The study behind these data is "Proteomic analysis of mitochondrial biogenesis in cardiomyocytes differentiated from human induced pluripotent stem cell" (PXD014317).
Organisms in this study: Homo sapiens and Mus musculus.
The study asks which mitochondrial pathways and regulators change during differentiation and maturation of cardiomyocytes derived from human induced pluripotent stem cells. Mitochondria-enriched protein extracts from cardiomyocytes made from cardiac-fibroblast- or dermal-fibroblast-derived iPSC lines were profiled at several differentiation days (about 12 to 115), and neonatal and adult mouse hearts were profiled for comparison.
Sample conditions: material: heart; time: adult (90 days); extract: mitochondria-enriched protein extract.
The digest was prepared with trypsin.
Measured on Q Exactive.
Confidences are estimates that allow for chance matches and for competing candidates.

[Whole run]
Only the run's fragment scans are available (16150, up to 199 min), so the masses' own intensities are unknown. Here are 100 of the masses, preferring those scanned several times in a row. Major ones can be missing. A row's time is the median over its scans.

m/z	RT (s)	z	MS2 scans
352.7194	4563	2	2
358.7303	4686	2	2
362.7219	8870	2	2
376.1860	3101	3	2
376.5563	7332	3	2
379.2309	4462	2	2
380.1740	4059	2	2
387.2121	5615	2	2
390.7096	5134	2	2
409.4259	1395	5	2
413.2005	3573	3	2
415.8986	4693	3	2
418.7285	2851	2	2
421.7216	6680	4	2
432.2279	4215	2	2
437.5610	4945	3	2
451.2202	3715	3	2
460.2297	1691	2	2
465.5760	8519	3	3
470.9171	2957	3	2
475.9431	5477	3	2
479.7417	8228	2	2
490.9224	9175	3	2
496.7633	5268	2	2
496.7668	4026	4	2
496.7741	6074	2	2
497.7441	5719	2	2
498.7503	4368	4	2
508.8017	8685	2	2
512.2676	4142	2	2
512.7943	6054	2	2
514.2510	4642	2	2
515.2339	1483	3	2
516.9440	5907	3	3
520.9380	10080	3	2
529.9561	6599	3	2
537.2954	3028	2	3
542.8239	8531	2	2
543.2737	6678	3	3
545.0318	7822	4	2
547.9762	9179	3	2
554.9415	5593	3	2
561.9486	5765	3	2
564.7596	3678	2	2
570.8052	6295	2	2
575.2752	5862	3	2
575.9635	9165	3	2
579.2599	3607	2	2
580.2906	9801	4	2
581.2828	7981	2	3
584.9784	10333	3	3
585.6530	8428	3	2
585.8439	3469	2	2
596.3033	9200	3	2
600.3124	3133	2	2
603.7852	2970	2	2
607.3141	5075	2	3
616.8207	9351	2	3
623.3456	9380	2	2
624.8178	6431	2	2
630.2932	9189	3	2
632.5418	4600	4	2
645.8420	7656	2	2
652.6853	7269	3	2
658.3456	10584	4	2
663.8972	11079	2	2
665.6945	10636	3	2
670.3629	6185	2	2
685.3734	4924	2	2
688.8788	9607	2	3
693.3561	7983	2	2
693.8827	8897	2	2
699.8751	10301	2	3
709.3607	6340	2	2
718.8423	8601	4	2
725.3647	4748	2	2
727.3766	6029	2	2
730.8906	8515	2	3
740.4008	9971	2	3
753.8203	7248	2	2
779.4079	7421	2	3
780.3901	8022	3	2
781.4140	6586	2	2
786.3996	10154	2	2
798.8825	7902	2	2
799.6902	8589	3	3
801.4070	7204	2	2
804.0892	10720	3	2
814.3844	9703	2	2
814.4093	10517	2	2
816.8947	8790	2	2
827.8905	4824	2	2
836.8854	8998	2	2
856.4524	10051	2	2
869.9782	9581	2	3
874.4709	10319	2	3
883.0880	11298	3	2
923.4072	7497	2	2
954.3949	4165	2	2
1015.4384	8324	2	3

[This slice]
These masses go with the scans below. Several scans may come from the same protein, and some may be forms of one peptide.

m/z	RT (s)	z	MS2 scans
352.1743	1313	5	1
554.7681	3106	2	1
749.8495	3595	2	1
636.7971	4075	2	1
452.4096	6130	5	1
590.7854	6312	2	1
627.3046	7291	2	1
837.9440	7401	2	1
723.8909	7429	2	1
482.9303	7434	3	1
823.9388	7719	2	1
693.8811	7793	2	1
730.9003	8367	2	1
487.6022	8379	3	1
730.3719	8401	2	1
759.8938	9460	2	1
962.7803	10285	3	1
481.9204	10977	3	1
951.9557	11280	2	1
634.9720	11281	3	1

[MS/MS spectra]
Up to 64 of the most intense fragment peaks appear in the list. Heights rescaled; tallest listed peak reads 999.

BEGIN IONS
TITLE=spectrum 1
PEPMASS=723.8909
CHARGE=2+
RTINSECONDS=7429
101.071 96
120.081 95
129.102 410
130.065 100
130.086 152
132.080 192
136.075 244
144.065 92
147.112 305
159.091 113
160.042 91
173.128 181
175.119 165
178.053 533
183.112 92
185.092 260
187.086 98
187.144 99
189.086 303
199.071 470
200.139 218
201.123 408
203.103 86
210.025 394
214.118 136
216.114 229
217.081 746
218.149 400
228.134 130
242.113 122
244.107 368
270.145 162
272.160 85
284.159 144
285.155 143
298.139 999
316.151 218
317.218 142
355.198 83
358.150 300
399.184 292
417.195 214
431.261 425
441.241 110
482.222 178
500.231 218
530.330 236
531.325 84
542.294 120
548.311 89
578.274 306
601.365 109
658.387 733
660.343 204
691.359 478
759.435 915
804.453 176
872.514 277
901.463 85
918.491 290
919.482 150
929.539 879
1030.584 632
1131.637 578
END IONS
Fragment annotation: 147.112 [y1 +K], 218.149 [y2 +A], 317.218 [y3 +V], 431.261 [y4 +N], 530.330 [y5 +V], 601.365 [y6 +A], 658.387 [y7 +G], 759.435 [y8 +T], 872.514 [y9 +L], 929.539 [y10 +G], 1030.584 [y11 +T], 1131.637 [y12 +T], 217.081 [b2 +DT], 316.151 [b3 +V], 417.195 [b4 +T], 129.102 [y1-H2O], 130.086 [y1-NH3], 200.139 [y2-H2O], 201.123 [y2-NH3], 199.071 [b2-H2O], 298.139 [b3-H2O], 399.184 [b4-H2O], 500.231 [b5-H2O], 189.086 [a2], 185.092 [int TT-H2O], 203.103 [int TT], 214.118 [int VN], 228.134 [int GAV], 272.160 [int TGL], 285.155 [int AVN]
Leading candidate: DTVTTGLTGAVNVAK (0.99)
Source protein: Perilipin-4 (Plin4, O88492)

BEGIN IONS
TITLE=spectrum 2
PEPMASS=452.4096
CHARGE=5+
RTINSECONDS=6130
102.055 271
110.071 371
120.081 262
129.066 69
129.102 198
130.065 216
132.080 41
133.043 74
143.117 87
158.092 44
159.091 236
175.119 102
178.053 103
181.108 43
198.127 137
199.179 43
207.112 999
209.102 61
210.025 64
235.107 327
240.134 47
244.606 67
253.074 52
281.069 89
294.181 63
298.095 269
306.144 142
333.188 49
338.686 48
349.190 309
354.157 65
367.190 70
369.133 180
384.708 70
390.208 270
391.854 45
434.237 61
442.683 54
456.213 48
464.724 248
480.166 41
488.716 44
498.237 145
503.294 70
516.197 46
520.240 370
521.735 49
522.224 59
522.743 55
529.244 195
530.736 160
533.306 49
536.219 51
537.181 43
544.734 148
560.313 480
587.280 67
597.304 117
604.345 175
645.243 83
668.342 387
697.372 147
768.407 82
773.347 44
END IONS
Fragment annotation: 175.119 [y1 +R], 333.188 [y3 +GT], 390.208 [y4 +G], 503.294 [y5 +I], 560.313 [y6 +G], 697.372 [y7 +H], 349.190 [y7++], 768.407 [y8 +A], 384.708 [y8++], 464.724 [y9++ +C[Carbamidomethyl]], 529.244 [y10++ +E], 298.095 [b2 +C[Carbamidomethyl]H], 369.133 [b3 +A], 516.197 [b4 +F], 645.243 [b5 +E], 544.734 [b8++ +KEW], 158.092 [y1-NH3], 456.213 [y9-NH3++], 520.240 [y10-H2O++], 442.683 [b7-H2O++], 536.219 [b8-NH3++], 133.043 [a1], 181.108 [int HA-CO], 209.102 [int HA], 102.055 [Imm-E], 110.071 [Imm-H], 120.081 [Imm-F], 159.091 [Imm-W]
Leading candidate: C[Carbamidomethyl]HAFEKEWIEC[Carbamidomethyl]AHGIGGTR (0.99)
Source protein: NADH dehydrogenase [ubiquinone] iron-sulfur protein 5 (Ndufs5, Q99LY9)

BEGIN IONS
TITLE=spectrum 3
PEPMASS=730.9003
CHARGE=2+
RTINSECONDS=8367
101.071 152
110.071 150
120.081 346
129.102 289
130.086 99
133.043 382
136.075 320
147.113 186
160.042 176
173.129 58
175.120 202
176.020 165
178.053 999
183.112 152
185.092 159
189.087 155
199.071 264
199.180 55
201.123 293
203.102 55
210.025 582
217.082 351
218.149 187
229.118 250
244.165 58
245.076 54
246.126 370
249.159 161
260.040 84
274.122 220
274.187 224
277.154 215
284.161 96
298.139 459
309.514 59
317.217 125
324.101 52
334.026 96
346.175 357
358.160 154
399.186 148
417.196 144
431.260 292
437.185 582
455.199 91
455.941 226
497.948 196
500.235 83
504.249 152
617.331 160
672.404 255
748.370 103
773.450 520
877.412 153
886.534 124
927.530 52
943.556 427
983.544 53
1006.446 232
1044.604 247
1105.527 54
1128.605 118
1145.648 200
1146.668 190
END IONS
Fragment annotation: 147.113 [y1 +K], 218.149 [y2 +A], 317.217 [y3 +V], 431.260 [y4 +N], 672.404 [y7 +GAL], 773.450 [y8 +T], 886.534 [y9 +L], 943.556 [y10 +G], 1044.604 [y11 +T], 1145.648 [y12 +T], 217.082 [b2 +DT], 417.196 [b4 +VT], 129.102 [y1-H2O], 130.086 [y1-NH3], 201.123 [y2-NH3], 199.071 [b2-H2O], 298.139 [b3-H2O], 399.186 [b4-H2O], 500.235 [b5-H2O], 189.087 [a2]
Leading candidate: DTVTTGLTGALNVAK (0.50); else DTVTTGLTGAINVAK (0.50)
Source protein: Perilipin-4 (Plin4, O88492)

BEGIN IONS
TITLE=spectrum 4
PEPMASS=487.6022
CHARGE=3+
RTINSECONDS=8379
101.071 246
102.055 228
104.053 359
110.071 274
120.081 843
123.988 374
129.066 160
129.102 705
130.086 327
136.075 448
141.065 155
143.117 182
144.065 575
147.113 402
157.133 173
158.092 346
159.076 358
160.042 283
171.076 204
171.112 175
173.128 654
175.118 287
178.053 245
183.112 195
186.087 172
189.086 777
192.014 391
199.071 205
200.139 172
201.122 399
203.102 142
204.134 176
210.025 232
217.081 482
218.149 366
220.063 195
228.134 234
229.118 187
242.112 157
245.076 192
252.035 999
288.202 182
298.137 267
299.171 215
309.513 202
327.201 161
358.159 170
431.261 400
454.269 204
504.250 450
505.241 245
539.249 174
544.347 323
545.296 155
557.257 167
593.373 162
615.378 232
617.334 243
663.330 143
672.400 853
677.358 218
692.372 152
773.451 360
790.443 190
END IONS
Fragment annotation: 147.113 [y1 +K], 218.149 [y2 +A], 431.261 [y4 +NV], 544.347 [y5 +L], 615.378 [y6 +A], 672.400 [y7 +G], 773.451 [y8 +T], 217.081 [b2 +DT], 129.102 [y1-H2O], 130.086 [y1-NH3], 200.139 [y2-H2O], 201.122 [y2-NH3], 199.071 [b2-H2O], 298.137 [b3-H2O], 557.257 [b6-H2O], 189.086 [a2], 299.171 [int ALN], 327.201 [int LNV]
Leading candidate: DTVTTGLTGALNVAK (0.50); else DTVTTGLTGAINVAK (0.50)
Source protein: Perilipin-4 (Plin4, O88492)

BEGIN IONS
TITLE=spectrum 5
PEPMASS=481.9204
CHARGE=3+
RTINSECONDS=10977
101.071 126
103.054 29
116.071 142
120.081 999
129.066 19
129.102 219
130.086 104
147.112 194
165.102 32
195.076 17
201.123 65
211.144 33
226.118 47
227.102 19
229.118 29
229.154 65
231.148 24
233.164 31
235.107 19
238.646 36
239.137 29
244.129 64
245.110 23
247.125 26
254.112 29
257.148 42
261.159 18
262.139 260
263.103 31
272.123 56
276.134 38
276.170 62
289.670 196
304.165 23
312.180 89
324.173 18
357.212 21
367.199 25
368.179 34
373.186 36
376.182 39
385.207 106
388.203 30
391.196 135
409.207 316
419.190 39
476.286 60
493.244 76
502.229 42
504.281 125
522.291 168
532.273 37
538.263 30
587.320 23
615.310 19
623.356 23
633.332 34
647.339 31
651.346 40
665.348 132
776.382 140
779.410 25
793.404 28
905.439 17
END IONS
Fragment annotation: none
Leading candidate: unassigned

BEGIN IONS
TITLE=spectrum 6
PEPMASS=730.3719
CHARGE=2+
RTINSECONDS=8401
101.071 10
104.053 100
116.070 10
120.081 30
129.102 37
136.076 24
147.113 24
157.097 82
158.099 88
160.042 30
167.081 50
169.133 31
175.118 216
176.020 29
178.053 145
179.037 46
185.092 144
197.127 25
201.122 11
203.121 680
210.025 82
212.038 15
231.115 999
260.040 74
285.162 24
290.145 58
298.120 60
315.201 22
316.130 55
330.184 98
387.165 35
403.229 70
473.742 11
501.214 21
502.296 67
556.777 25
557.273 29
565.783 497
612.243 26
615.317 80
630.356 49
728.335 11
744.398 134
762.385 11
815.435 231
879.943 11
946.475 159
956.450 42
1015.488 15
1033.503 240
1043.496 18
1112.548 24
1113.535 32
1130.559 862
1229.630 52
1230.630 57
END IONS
Fragment annotation: 175.118 [y1 +R], 290.145 [y2 +D], 403.229 [y3 +I], 502.296 [y4 +V], 630.356 [y5 +Q], 744.398 [y6 +N], 815.435 [y7 +A], 946.475 [y8 +M], 473.742 [y8++], 1033.503 [y9 +S], 1130.559 [y10 +P], 565.783 [y10++], 1229.630 [y11 +V], 615.317 [y11++], 231.115 [b2 +MV], 330.184 [b3 +V], 1015.488 [y9-H2O], 1112.548 [y10-H2O], 1113.535 [y10-NH3], 556.777 [y10-H2O++], 557.273 [y10-NH3++], 203.121 [a2], 157.097 [int PS-CO], 167.081 [int PS-H2O], 169.133 [int VP-CO], 185.092 [int PS], 197.127 [int VP], 298.120 [int PSM-H2O], 316.130 [int PSM], 387.165 [int PSMA], 501.214 [int PSMAN], 101.071 [Imm-Q], 104.053 [Imm-M], 1230.630 [y11 isotope]
Leading candidate: MVVPSMANQVIDR (0.99)
Source protein: a variant or close relative of Acyl-CoA dehydrogenase family member 10 (Acad10, Q8K370)

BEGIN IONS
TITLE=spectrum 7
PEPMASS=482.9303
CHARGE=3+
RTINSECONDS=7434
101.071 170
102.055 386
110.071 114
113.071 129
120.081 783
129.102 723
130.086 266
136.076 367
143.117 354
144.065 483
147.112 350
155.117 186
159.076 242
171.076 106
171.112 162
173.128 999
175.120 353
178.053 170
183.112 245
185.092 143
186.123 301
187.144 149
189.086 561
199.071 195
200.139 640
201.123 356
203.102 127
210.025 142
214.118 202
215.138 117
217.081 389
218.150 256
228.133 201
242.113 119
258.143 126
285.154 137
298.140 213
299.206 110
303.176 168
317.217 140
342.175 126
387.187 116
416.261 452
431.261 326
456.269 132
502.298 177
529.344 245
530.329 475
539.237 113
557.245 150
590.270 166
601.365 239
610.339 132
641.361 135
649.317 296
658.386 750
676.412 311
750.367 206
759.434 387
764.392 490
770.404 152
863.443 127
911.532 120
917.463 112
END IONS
Same neutral mass as scan 1, in a different charge state and at about the same time. Shared peaks include scan 1's y1, y2, y3, y4, y5, y6, y7 and y8.
Fragment annotation: 147.112 [y1 +K], 218.150 [y2 +A], 317.217 [y3 +V], 431.261 [y4 +N], 530.329 [y5 +V], 601.365 [y6 +A], 658.386 [y7 +G], 759.434 [y8 +T], 217.081 [b2 +DT], 917.463 [b10], 129.102 [y1-H2O], 130.086 [y1-NH3], 200.139 [y2-H2O], 201.123 [y2-NH3], 299.206 [y3-H2O], 641.361 [y7-NH3], 911.532 [y10-H2O], 456.269 [y10-H2O++], 199.071 [b2-H2O], 298.140 [b3-H2O], 189.086 [a2], 228.133 [int GAV], 285.154 [int AVN], 342.175 [int GAVN]
Leading candidate: DTVTTGLTGAVNVAK (0.99)
Source protein: Perilipin-4 (Plin4, O88492)

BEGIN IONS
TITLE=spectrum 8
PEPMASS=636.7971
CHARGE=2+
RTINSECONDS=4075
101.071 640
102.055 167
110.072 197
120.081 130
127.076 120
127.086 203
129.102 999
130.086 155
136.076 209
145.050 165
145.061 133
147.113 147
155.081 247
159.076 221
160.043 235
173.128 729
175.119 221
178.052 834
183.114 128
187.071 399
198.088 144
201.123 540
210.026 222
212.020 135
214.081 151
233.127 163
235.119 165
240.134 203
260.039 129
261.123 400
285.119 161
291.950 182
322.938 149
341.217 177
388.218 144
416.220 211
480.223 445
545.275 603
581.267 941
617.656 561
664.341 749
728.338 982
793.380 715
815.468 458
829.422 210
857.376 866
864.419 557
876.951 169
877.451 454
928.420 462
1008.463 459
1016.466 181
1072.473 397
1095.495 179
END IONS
Fragment annotation: 175.119 [y1 +R], 480.223 [y4 +GM[Oxidation]T], 581.267 [y5 +T], 728.338 [y6 +F], 857.376 [y7 +E], 928.420 [y8 +A], 1072.473 [y10 +GS], 201.123 [b2 +LS], 793.380 [b8], 664.341 [y6-CH4SO], 864.419 [y8-CH4SO], 183.114 [b2-H2O], 240.134 [b3-H2O], 173.128 [a2], 102.055 [Imm-E], 120.081 [Imm-F]
Leading candidate: LSGSAEFTGM[Oxidation]TR (0.99)
Source protein: Probable leucine--tRNA ligase, mitochondrial (Lars2, Q8VDC0)

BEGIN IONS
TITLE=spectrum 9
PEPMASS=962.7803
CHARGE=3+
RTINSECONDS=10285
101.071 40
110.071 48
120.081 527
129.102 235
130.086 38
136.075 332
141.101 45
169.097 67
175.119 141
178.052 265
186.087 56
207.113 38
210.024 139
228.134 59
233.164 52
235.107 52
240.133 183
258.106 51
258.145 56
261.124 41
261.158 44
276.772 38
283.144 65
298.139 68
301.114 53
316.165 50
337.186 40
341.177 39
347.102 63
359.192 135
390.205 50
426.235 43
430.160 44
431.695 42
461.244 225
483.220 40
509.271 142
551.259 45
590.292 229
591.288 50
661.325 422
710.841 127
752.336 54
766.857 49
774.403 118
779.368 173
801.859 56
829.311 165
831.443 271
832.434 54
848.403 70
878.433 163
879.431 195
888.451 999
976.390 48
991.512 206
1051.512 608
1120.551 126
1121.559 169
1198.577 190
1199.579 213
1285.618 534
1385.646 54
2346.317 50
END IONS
Fragment annotation: 175.119 [y1 +R], 390.205 [y3 +SQ], 461.244 [y4 +A], 590.292 [y5 +E], 661.325 [y6 +A], 774.403 [y7 +L], 831.443 [y8 +G], 888.451 [y9 +G], 1051.512 [y10 +Y], 1198.577 [y11 +F], 1285.618 [y12 +S], 258.145 [b2 +EK], 359.192 [b3 +T], 591.288 [y11-NH3++], 240.133 [b2-H2O], 341.177 [b3-H2O], 509.271 [b5-H2O], 141.101 [int PA-CO], 169.097 [int PA], 186.087 [int GQ], 207.113 [int SF-CO], 228.134 [int GGL], 235.107 [int SF], 258.106 [int AEG], 298.139 [int PAE], 337.186 [int PAPA], 347.102 [int C[Carbamidomethyl]AD], 483.220 [int PAEGQ], 101.071 [Imm-Q], 120.081 [Imm-F], 136.075 [Imm-Y], 1199.579 [y11 isotope]
Leading candidate: EKTPAPAEGQC[Carbamidomethyl]ADFVSFYGGLAEASQR (0.99)
Source protein: Malonyl-CoA decarboxylase, mitochondrial (Mlycd, Q99J39)

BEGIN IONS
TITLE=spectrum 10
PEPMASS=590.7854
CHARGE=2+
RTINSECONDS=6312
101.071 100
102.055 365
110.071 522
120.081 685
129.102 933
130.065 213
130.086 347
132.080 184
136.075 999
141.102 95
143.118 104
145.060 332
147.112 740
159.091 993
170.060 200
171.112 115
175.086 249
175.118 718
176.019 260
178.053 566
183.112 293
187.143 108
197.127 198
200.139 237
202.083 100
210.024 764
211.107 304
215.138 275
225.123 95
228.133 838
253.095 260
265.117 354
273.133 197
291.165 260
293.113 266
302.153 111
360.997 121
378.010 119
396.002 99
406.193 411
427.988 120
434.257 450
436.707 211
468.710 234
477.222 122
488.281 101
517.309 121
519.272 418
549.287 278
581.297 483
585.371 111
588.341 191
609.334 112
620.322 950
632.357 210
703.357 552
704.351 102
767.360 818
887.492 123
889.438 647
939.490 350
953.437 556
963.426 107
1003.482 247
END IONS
Fragment annotation: 147.112 [y1 +K], 434.257 [y4 +SSL], 549.287 [y5 +D], 620.322 [y6 +A], 767.360 [y7 +M[Oxidation]], 953.437 [y8 +W], 477.222 [y8++], 228.133 [b2 +IN], 129.102 [y1-H2O], 130.086 [y1-NH3], 302.153 [y6-NH3++], 703.357 [y7-CH4SO], 889.438 [y8-CH4SO], 468.710 [y8-NH3++], 1003.482 [y9-CH4SO], 211.107 [b2-NH3], 200.139 [a2], 159.091 [Imm-W]
Leading candidate: INWM[Oxidation]ADSSLK (0.99)
Source protein: Malonyl-CoA decarboxylase, mitochondrial (Mlycd, Q99J39)

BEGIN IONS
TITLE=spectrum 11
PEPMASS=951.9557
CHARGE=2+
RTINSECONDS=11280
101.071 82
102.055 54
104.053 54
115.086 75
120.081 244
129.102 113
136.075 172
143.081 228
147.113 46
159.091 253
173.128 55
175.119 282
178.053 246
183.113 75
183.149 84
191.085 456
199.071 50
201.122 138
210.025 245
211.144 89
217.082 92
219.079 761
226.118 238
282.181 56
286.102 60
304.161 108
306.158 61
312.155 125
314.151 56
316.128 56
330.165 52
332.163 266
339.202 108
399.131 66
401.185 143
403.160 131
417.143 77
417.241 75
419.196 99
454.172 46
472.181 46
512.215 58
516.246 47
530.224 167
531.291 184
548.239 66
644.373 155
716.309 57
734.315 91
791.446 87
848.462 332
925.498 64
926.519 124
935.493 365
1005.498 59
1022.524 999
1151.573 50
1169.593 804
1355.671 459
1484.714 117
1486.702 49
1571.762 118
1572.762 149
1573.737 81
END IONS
Fragment annotation: 175.119 [y1 +R], 304.161 [y2 +E], 417.241 [y3 +L], 531.291 [y4 +N], 644.373 [y5 +L], 791.446 [y6 +F], 848.462 [y7 +G], 935.493 [y8 +S], 1022.524 [y9 +S], 1169.593 [y10 +F], 1355.671 [y11 +W], 1484.714 [y12 +E], 219.079 [b2 +SM], 332.163 [b3 +L], 419.196 [b4 +S], 548.239 [b5 +E], 734.315 [b6 +W], 1005.498 [y9-NH3], 1151.573 [y10-H2O], 314.151 [b3-H2O], 401.185 [b4-H2O], 530.224 [b5-H2O], 716.309 [b6-H2O], 191.085 [a2], 173.128 [int LS-CO], 183.113 [int LS-H2O], 199.071 [int SE-H2O], 201.122 [int LS], 217.082 [int SE], 312.155 [int LSE-H2O], 316.128 [int EW], 330.165 [int LSE], 403.160 [int SEW], 516.246 [int LSEW], 102.055 [Imm-E], 104.053 [Imm-M], 120.081 [Imm-F], 159.091 [Imm-W]
Leading candidate: SMLSEWFSSGFLNLER (0.99)
Source protein: Malonyl-CoA decarboxylase, mitochondrial (Mlycd, Q99J39)

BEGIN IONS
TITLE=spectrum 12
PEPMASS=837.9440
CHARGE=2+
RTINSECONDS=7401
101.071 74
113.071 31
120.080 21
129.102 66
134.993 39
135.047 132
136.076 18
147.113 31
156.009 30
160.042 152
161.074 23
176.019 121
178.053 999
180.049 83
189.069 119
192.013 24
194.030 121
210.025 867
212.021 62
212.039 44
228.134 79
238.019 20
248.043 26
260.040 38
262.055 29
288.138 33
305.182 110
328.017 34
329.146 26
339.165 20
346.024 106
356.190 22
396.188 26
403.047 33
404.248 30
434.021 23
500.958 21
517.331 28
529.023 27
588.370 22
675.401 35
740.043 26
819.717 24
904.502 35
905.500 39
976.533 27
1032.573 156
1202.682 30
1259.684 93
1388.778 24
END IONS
Fragment annotation: 147.113 [y1 +K], 305.182 [y3 +GT], 404.248 [y4 +V], 517.331 [y5 +L], 588.370 [y6 +A], 675.401 [y7 +S], 904.502 [y9 +TQ], 1032.573 [y11 +GA], 1202.682 [y13 +GL], 1259.684 [y14 +G], 189.069 [b2 +GM], 288.138 [b3 +V], 129.102 [y1-H2O], 161.074 [a2], 101.071 [Imm-Q], 905.500 [y9 isotope]
Leading candidate: GMVQGGLGATQSALVGTK (0.99)
Source protein: Perilipin-4 (Plin4, O88492)

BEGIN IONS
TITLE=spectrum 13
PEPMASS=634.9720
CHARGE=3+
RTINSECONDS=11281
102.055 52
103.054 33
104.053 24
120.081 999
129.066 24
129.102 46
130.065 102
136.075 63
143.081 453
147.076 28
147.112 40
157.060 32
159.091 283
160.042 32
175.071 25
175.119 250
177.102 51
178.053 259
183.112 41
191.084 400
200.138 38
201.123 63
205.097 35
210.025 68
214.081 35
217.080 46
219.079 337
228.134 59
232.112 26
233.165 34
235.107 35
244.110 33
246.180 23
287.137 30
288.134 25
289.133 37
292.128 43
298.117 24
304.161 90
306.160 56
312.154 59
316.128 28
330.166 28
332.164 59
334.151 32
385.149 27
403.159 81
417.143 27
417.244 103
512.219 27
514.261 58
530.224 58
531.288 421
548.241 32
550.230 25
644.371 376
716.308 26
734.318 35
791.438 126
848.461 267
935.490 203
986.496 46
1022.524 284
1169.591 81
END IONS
Same neutral mass as scan 11, in a different charge state and at about the same time. Recurring here: scan 11's y3, y4, y5, y6, y7, y8, y9 and y10.
Fragment annotation: 175.119 [y1 +R], 304.161 [y2 +E], 417.244 [y3 +L], 531.288 [y4 +N], 644.371 [y5 +L], 791.438 [y6 +F], 848.461 [y7 +G], 935.490 [y8 +S], 1022.524 [y9 +S], 1169.591 [y10 +F], 219.079 [b2 +SM], 332.164 [b3 +L], 548.241 [b5 +SE], 734.318 [b6 +W], 287.137 [y2-NH3], 514.261 [y4-NH3], 530.224 [b5-H2O], 716.308 [b6-H2O], 191.084 [a2], 147.076 [int SS-CO], 157.060 [int SS-H2O], 175.071 [int SS], 177.102 [int GF-CO], 183.112 [int LS-H2O], 200.138 [int LN-CO], 201.123 [int LS], 205.097 [int GF], 217.080 [int SE], 228.134 [int LN], 235.107 [int FS], 288.134 [int EW-CO], 292.128 [int SGF], 298.117 [int EW-H2O], 312.154 [int LSE-H2O], 316.128 [int EW], 330.166 [int LSE], 385.149 [int SEW-H2O], 403.159 [int SEW], 550.230 [int SEWF], 102.055 [Imm-E], 104.053 [Imm-M], 120.081 [Imm-F], 159.091 [Imm-W]
Leading candidate: SMLSEWFSSGFLNLER (0.99)
Source protein: Malonyl-CoA decarboxylase, mitochondrial (Mlycd, Q99J39)

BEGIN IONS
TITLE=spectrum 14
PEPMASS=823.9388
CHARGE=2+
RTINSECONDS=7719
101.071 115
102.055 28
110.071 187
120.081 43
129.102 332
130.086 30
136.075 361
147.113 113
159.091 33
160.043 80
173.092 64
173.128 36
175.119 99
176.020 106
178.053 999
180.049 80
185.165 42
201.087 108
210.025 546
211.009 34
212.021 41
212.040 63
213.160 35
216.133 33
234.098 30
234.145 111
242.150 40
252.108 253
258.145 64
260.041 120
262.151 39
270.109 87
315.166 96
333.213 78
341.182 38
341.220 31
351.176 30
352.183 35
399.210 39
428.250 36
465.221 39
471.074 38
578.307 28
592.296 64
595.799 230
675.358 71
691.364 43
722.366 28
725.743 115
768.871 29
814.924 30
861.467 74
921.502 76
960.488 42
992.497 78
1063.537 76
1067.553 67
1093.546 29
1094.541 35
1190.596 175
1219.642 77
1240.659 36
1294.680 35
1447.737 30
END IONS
Fragment annotation: 147.113 [y1 +K], 234.145 [y2 +S], 333.213 [y3 +V], 592.296 [y6 +GSD], 691.364 [y7 +V], 861.467 [y9 +GI], 992.497 [y10 +M], 1063.537 [y11 +A], 1219.642 [y13 +GV], 1447.737 [y15 +DI], 315.166 [b3 +KAD], 428.250 [b4 +I], 129.102 [y1-H2O], 130.086 [y1-NH3], 216.133 [y2-H2O]
Leading candidate: KADIGVAMGIVGSDVSK (0.99)
Source protein: Sodium/potassium-transporting ATPase subunit alpha-1 (Atp1a1, Q8VDN2)

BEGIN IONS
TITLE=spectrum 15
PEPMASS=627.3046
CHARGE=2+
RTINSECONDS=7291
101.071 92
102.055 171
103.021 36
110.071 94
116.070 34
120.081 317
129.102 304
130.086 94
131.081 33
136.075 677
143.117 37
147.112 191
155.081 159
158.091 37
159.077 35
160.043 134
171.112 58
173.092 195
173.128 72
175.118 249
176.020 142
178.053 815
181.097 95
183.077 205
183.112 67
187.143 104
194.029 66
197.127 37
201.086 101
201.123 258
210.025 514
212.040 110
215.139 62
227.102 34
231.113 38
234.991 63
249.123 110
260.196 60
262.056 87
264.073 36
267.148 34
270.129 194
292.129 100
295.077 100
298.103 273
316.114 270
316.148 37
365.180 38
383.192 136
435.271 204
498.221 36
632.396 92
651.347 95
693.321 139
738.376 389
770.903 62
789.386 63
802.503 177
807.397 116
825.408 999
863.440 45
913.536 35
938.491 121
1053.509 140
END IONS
Fragment annotation: 175.118 [y1 +R], 435.271 [y3 +FI], 651.347 [y5 +TD], 738.376 [y6 +S], 825.408 [y7 +S], 938.491 [y8 +I], 1053.509 [y9 +D], 201.086 [b2 +EA], 316.114 [b3 +D], 158.091 [y1-NH3], 807.397 [y7-H2O], 183.077 [b2-H2O], 298.103 [b3-H2O], 498.221 [b5-H2O], 102.055 [a1], 173.092 [a2], 316.148 [int DIS], 120.081 [Imm-F]
Leading candidate: EADISSTDFIR (0.99)
Source protein: Methionine--tRNA ligase, mitochondrial (Mars2, Q499X9)

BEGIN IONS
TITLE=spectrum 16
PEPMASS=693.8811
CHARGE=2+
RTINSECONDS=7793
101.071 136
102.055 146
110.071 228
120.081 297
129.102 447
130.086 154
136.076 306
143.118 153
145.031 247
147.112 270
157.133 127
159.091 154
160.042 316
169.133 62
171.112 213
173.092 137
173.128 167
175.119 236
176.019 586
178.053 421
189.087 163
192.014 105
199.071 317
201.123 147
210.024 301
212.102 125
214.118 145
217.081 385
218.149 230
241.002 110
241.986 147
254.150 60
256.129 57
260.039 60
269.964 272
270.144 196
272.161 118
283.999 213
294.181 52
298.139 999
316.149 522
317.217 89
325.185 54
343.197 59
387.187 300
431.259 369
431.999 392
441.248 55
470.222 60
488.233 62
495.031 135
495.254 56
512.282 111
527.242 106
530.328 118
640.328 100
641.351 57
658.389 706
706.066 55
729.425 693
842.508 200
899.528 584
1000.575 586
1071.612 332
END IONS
Fragment annotation: 147.112 [y1 +K], 218.149 [y2 +A], 317.217 [y3 +V], 431.259 [y4 +N], 530.328 [y5 +V], 658.389 [y7 +GA], 729.425 [y8 +A], 842.508 [y9 +L], 899.528 [y10 +G], 1000.575 [y11 +T], 1071.612 [y12 +A], 217.081 [b2 +DT], 316.149 [b3 +V], 387.187 [b4 +A], 488.233 [b5 +T], 129.102 [y1-H2O], 130.086 [y1-NH3], 201.123 [y2-NH3], 199.071 [b2-H2O], 298.139 [b3-H2O], 470.222 [b5-H2O], 527.242 [b6-H2O], 640.328 [b7-H2O], 189.087 [a2], 143.118 [int VA-CO], 171.112 [int VA], 173.092 [int AT], 214.118 [int VN], 254.150 [int TVA-H2O], 272.161 [int TVA], 343.197 [int ATGL]
Leading candidate: DTVATGLAGAVNVAK (0.99)
Source protein: Perilipin-4 (Plin4, O88492)

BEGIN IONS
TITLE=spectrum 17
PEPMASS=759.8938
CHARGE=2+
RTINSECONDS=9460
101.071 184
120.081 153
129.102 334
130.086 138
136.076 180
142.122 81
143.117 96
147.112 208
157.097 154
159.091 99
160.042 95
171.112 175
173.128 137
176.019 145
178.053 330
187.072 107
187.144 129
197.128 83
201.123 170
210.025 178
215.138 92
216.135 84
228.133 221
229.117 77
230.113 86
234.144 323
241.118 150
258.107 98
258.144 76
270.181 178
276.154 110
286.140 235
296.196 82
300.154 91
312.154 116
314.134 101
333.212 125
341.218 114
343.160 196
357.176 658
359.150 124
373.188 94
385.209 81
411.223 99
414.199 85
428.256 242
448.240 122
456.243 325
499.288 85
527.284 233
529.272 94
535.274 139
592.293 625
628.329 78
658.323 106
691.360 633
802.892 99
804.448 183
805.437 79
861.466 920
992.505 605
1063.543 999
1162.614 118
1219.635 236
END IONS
Against scan 14, this peptide measures about 128.09 Da lighter. Recurring here: scan 14's y2, y3, y6, y7, y9, y10, y11 and y13. Moved by the same mass: that scan's b3 to 187.072 (b2 here), b4 to 300.154 (b3 here).
Fragment annotation: 147.112 [y1 +K], 234.144 [y2 +S], 333.212 [y3 +V], 448.240 [y4 +D], 535.274 [y5 +S], 592.293 [y6 +G], 691.360 [y7 +V], 804.448 [y8 +I], 861.466 [y9 +G], 992.505 [y10 +M], 1063.543 [y11 +A], 1162.614 [y12 +V], 1219.635 [y13 +G], 187.072 [b2 +AD], 300.154 [b3 +I], 357.176 [b4 +G], 456.243 [b5 +V], 527.284 [b6 +A], 658.323 [b7 +M], 129.102 [y1-H2O], 130.086 [y1-NH3], 216.135 [y2-H2O], 499.288 [a6], 143.117 [int IG-CO], 157.097 [int GV], 171.112 [int IG], 201.123 [int DI-CO], 228.133 [int GVA], 229.117 [int DI], 270.181 [int IGV], 286.140 [int DIG], 341.218 [int IGVA], 373.188 [int AMGI], 385.209 [int DIGV]
Leading candidate: ADIGVAMGIVGSDVSK (0.99)
Source protein: Sodium/potassium-transporting ATPase subunit alpha-1 (Atp1a1, Q8VDN2)

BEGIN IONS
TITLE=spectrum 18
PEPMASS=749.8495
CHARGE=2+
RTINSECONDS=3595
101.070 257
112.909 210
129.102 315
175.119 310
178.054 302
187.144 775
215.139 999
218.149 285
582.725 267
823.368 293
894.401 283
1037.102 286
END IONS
Fragment annotation: 175.119 [y1 +R], 823.368 [y8], 894.401 [y9 +A], 215.139 [b2 +TL], 187.144 [a2]
Leading candidate: TLVSGM[Oxidation]ASSAC[Carbamidomethyl]AATR (0.90)
Source protein: Perilipin-4 (Plin4, O88492)

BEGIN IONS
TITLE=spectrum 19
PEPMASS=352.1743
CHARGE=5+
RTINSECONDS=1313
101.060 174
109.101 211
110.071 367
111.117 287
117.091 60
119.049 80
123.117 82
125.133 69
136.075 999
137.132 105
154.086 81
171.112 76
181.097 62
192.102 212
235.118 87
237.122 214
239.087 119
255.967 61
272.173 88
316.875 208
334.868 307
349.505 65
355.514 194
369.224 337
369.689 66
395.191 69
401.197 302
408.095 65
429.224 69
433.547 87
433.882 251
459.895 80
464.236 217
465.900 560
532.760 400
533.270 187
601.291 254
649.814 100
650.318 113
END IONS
Fragment annotation: 272.173 [y2 +RP], 369.224 [y3 +P], 464.236 [y8++], 532.760 [y9++ +H], 355.514 [y9+++], 601.291 [y10++ +H], 401.197 [y10+++], 649.814 [y11++ +P], 433.547 [y11+++], 465.900 [y12+++ +P], 237.122 [a2], 235.118 [int PH], 429.224 [int PPPH], 110.071 [Imm-H], 136.075 [Imm-Y], 650.318 [y11++ isotope]
Leading candidate: YTPPPHHSGREEPRP (0.99)
Source protein: NADH dehydrogenase [ubiquinone] iron-sulfur protein 5 (Ndufs5, Q99LY9)

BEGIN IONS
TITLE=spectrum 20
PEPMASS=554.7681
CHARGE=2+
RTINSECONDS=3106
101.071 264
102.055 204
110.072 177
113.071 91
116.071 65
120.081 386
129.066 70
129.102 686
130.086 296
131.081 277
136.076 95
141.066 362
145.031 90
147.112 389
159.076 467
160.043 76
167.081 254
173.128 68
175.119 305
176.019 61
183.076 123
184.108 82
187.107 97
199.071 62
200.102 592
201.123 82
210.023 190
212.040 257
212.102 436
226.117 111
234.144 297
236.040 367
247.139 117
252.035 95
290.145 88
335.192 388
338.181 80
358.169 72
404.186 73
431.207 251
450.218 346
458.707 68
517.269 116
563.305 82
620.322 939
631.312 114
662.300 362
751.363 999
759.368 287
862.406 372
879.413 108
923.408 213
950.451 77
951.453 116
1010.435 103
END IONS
Fragment annotation: 147.112 [y1 +K], 234.144 [y2 +S], 335.192 [y3 +T], 450.218 [y4 +D], 563.305 [y5 +I], 620.322 [y6 +G], 751.363 [y7 +M], 879.413 [y8 +Q], 950.451 [y9 +A], 159.076 [b2 +GT], 358.169 [b4 +AQ], 129.102 [y1-H2O], 130.086 [y1-NH3], 431.207 [y8-H2O++], 141.066 [b2-H2O], 212.102 [b3-H2O], 131.081 [a2], 200.102 [int AQ], 101.071 [Imm-Q]
Leading candidate: GTAQMGIDTSK (0.99)
Source protein: Perilipin-4 (Plin4, O88492)

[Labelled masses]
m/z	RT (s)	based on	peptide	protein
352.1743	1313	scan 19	YTPPPHHSGREEPRP	Ndufs5
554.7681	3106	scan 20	GTAQMGIDTSK	Plin4
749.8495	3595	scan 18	TLVSGM[Oxidation]ASSAC[Carbamidomethyl]AATR	Plin4
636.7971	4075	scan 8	LSGSAEFTGM[Oxidation]TR	Lars2
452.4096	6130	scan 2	C[Carbamidomethyl]HAFEKEWIEC[Carbamidomethyl]AHGIGGTR	Ndufs5
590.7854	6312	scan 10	INWM[Oxidation]ADSSLK	Mlycd
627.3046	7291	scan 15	EADISSTDFIR	Mars2
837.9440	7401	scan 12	GMVQGGLGATQSALVGTK	Plin4
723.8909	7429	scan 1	DTVTTGLTGAVNVAK	Plin4
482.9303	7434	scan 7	DTVTTGLTGAVNVAK	Plin4
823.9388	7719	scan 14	KADIGVAMGIVGSDVSK	Atp1a1
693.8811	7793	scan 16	DTVATGLAGAVNVAK	Plin4
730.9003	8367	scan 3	DTVTTGLTGALNVAK (I or L uncertain)	Plin4
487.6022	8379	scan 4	DTVTTGLTGALNVAK (I or L uncertain)	Plin4
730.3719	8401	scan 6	MVVPSMANQVIDR	a variant or close relative of Acad10
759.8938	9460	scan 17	ADIGVAMGIVGSDVSK	Atp1a1
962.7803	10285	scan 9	EKTPAPAEGQC[Carbamidomethyl]ADFVSFYGGLAEASQR	Mlycd
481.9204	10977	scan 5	unassigned	-
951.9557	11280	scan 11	SMLSEWFSSGFLNLER	Mlycd
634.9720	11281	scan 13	SMLSEWFSSGFLNLER	Mlycd

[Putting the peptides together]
- Scans 1, 3, 4, 7, 12, 16, 18 and 20: 6 peptides of Perilipin-4 (Plin4, O88492). These scans cover residues 114-131, 198-212, 231-245, 279-289, 660-674 and 1155-1169 of its 1403 residues.
- Scans 2 and 19: 2 peptides of NADH dehydrogenase [ubiquinone] iron-sulfur protein 5 (Ndufs5, Q99LY9). These scans cover residues 33-51 and 92-106 of its 106 residues.
- Scans 9, 10, 11 and 13: 3 peptides of Malonyl-CoA decarboxylase, mitochondrial (Mlycd, Q99J39). These scans cover residues 57-83, 183-198 and 432-441 of its 492 residues.
- Scans 14 and 17: 2 peptides of Sodium/potassium-transporting ATPase subunit alpha-1 (Atp1a1, Q8VDN2). These scans cover residues 727-743 of its 1023 residues.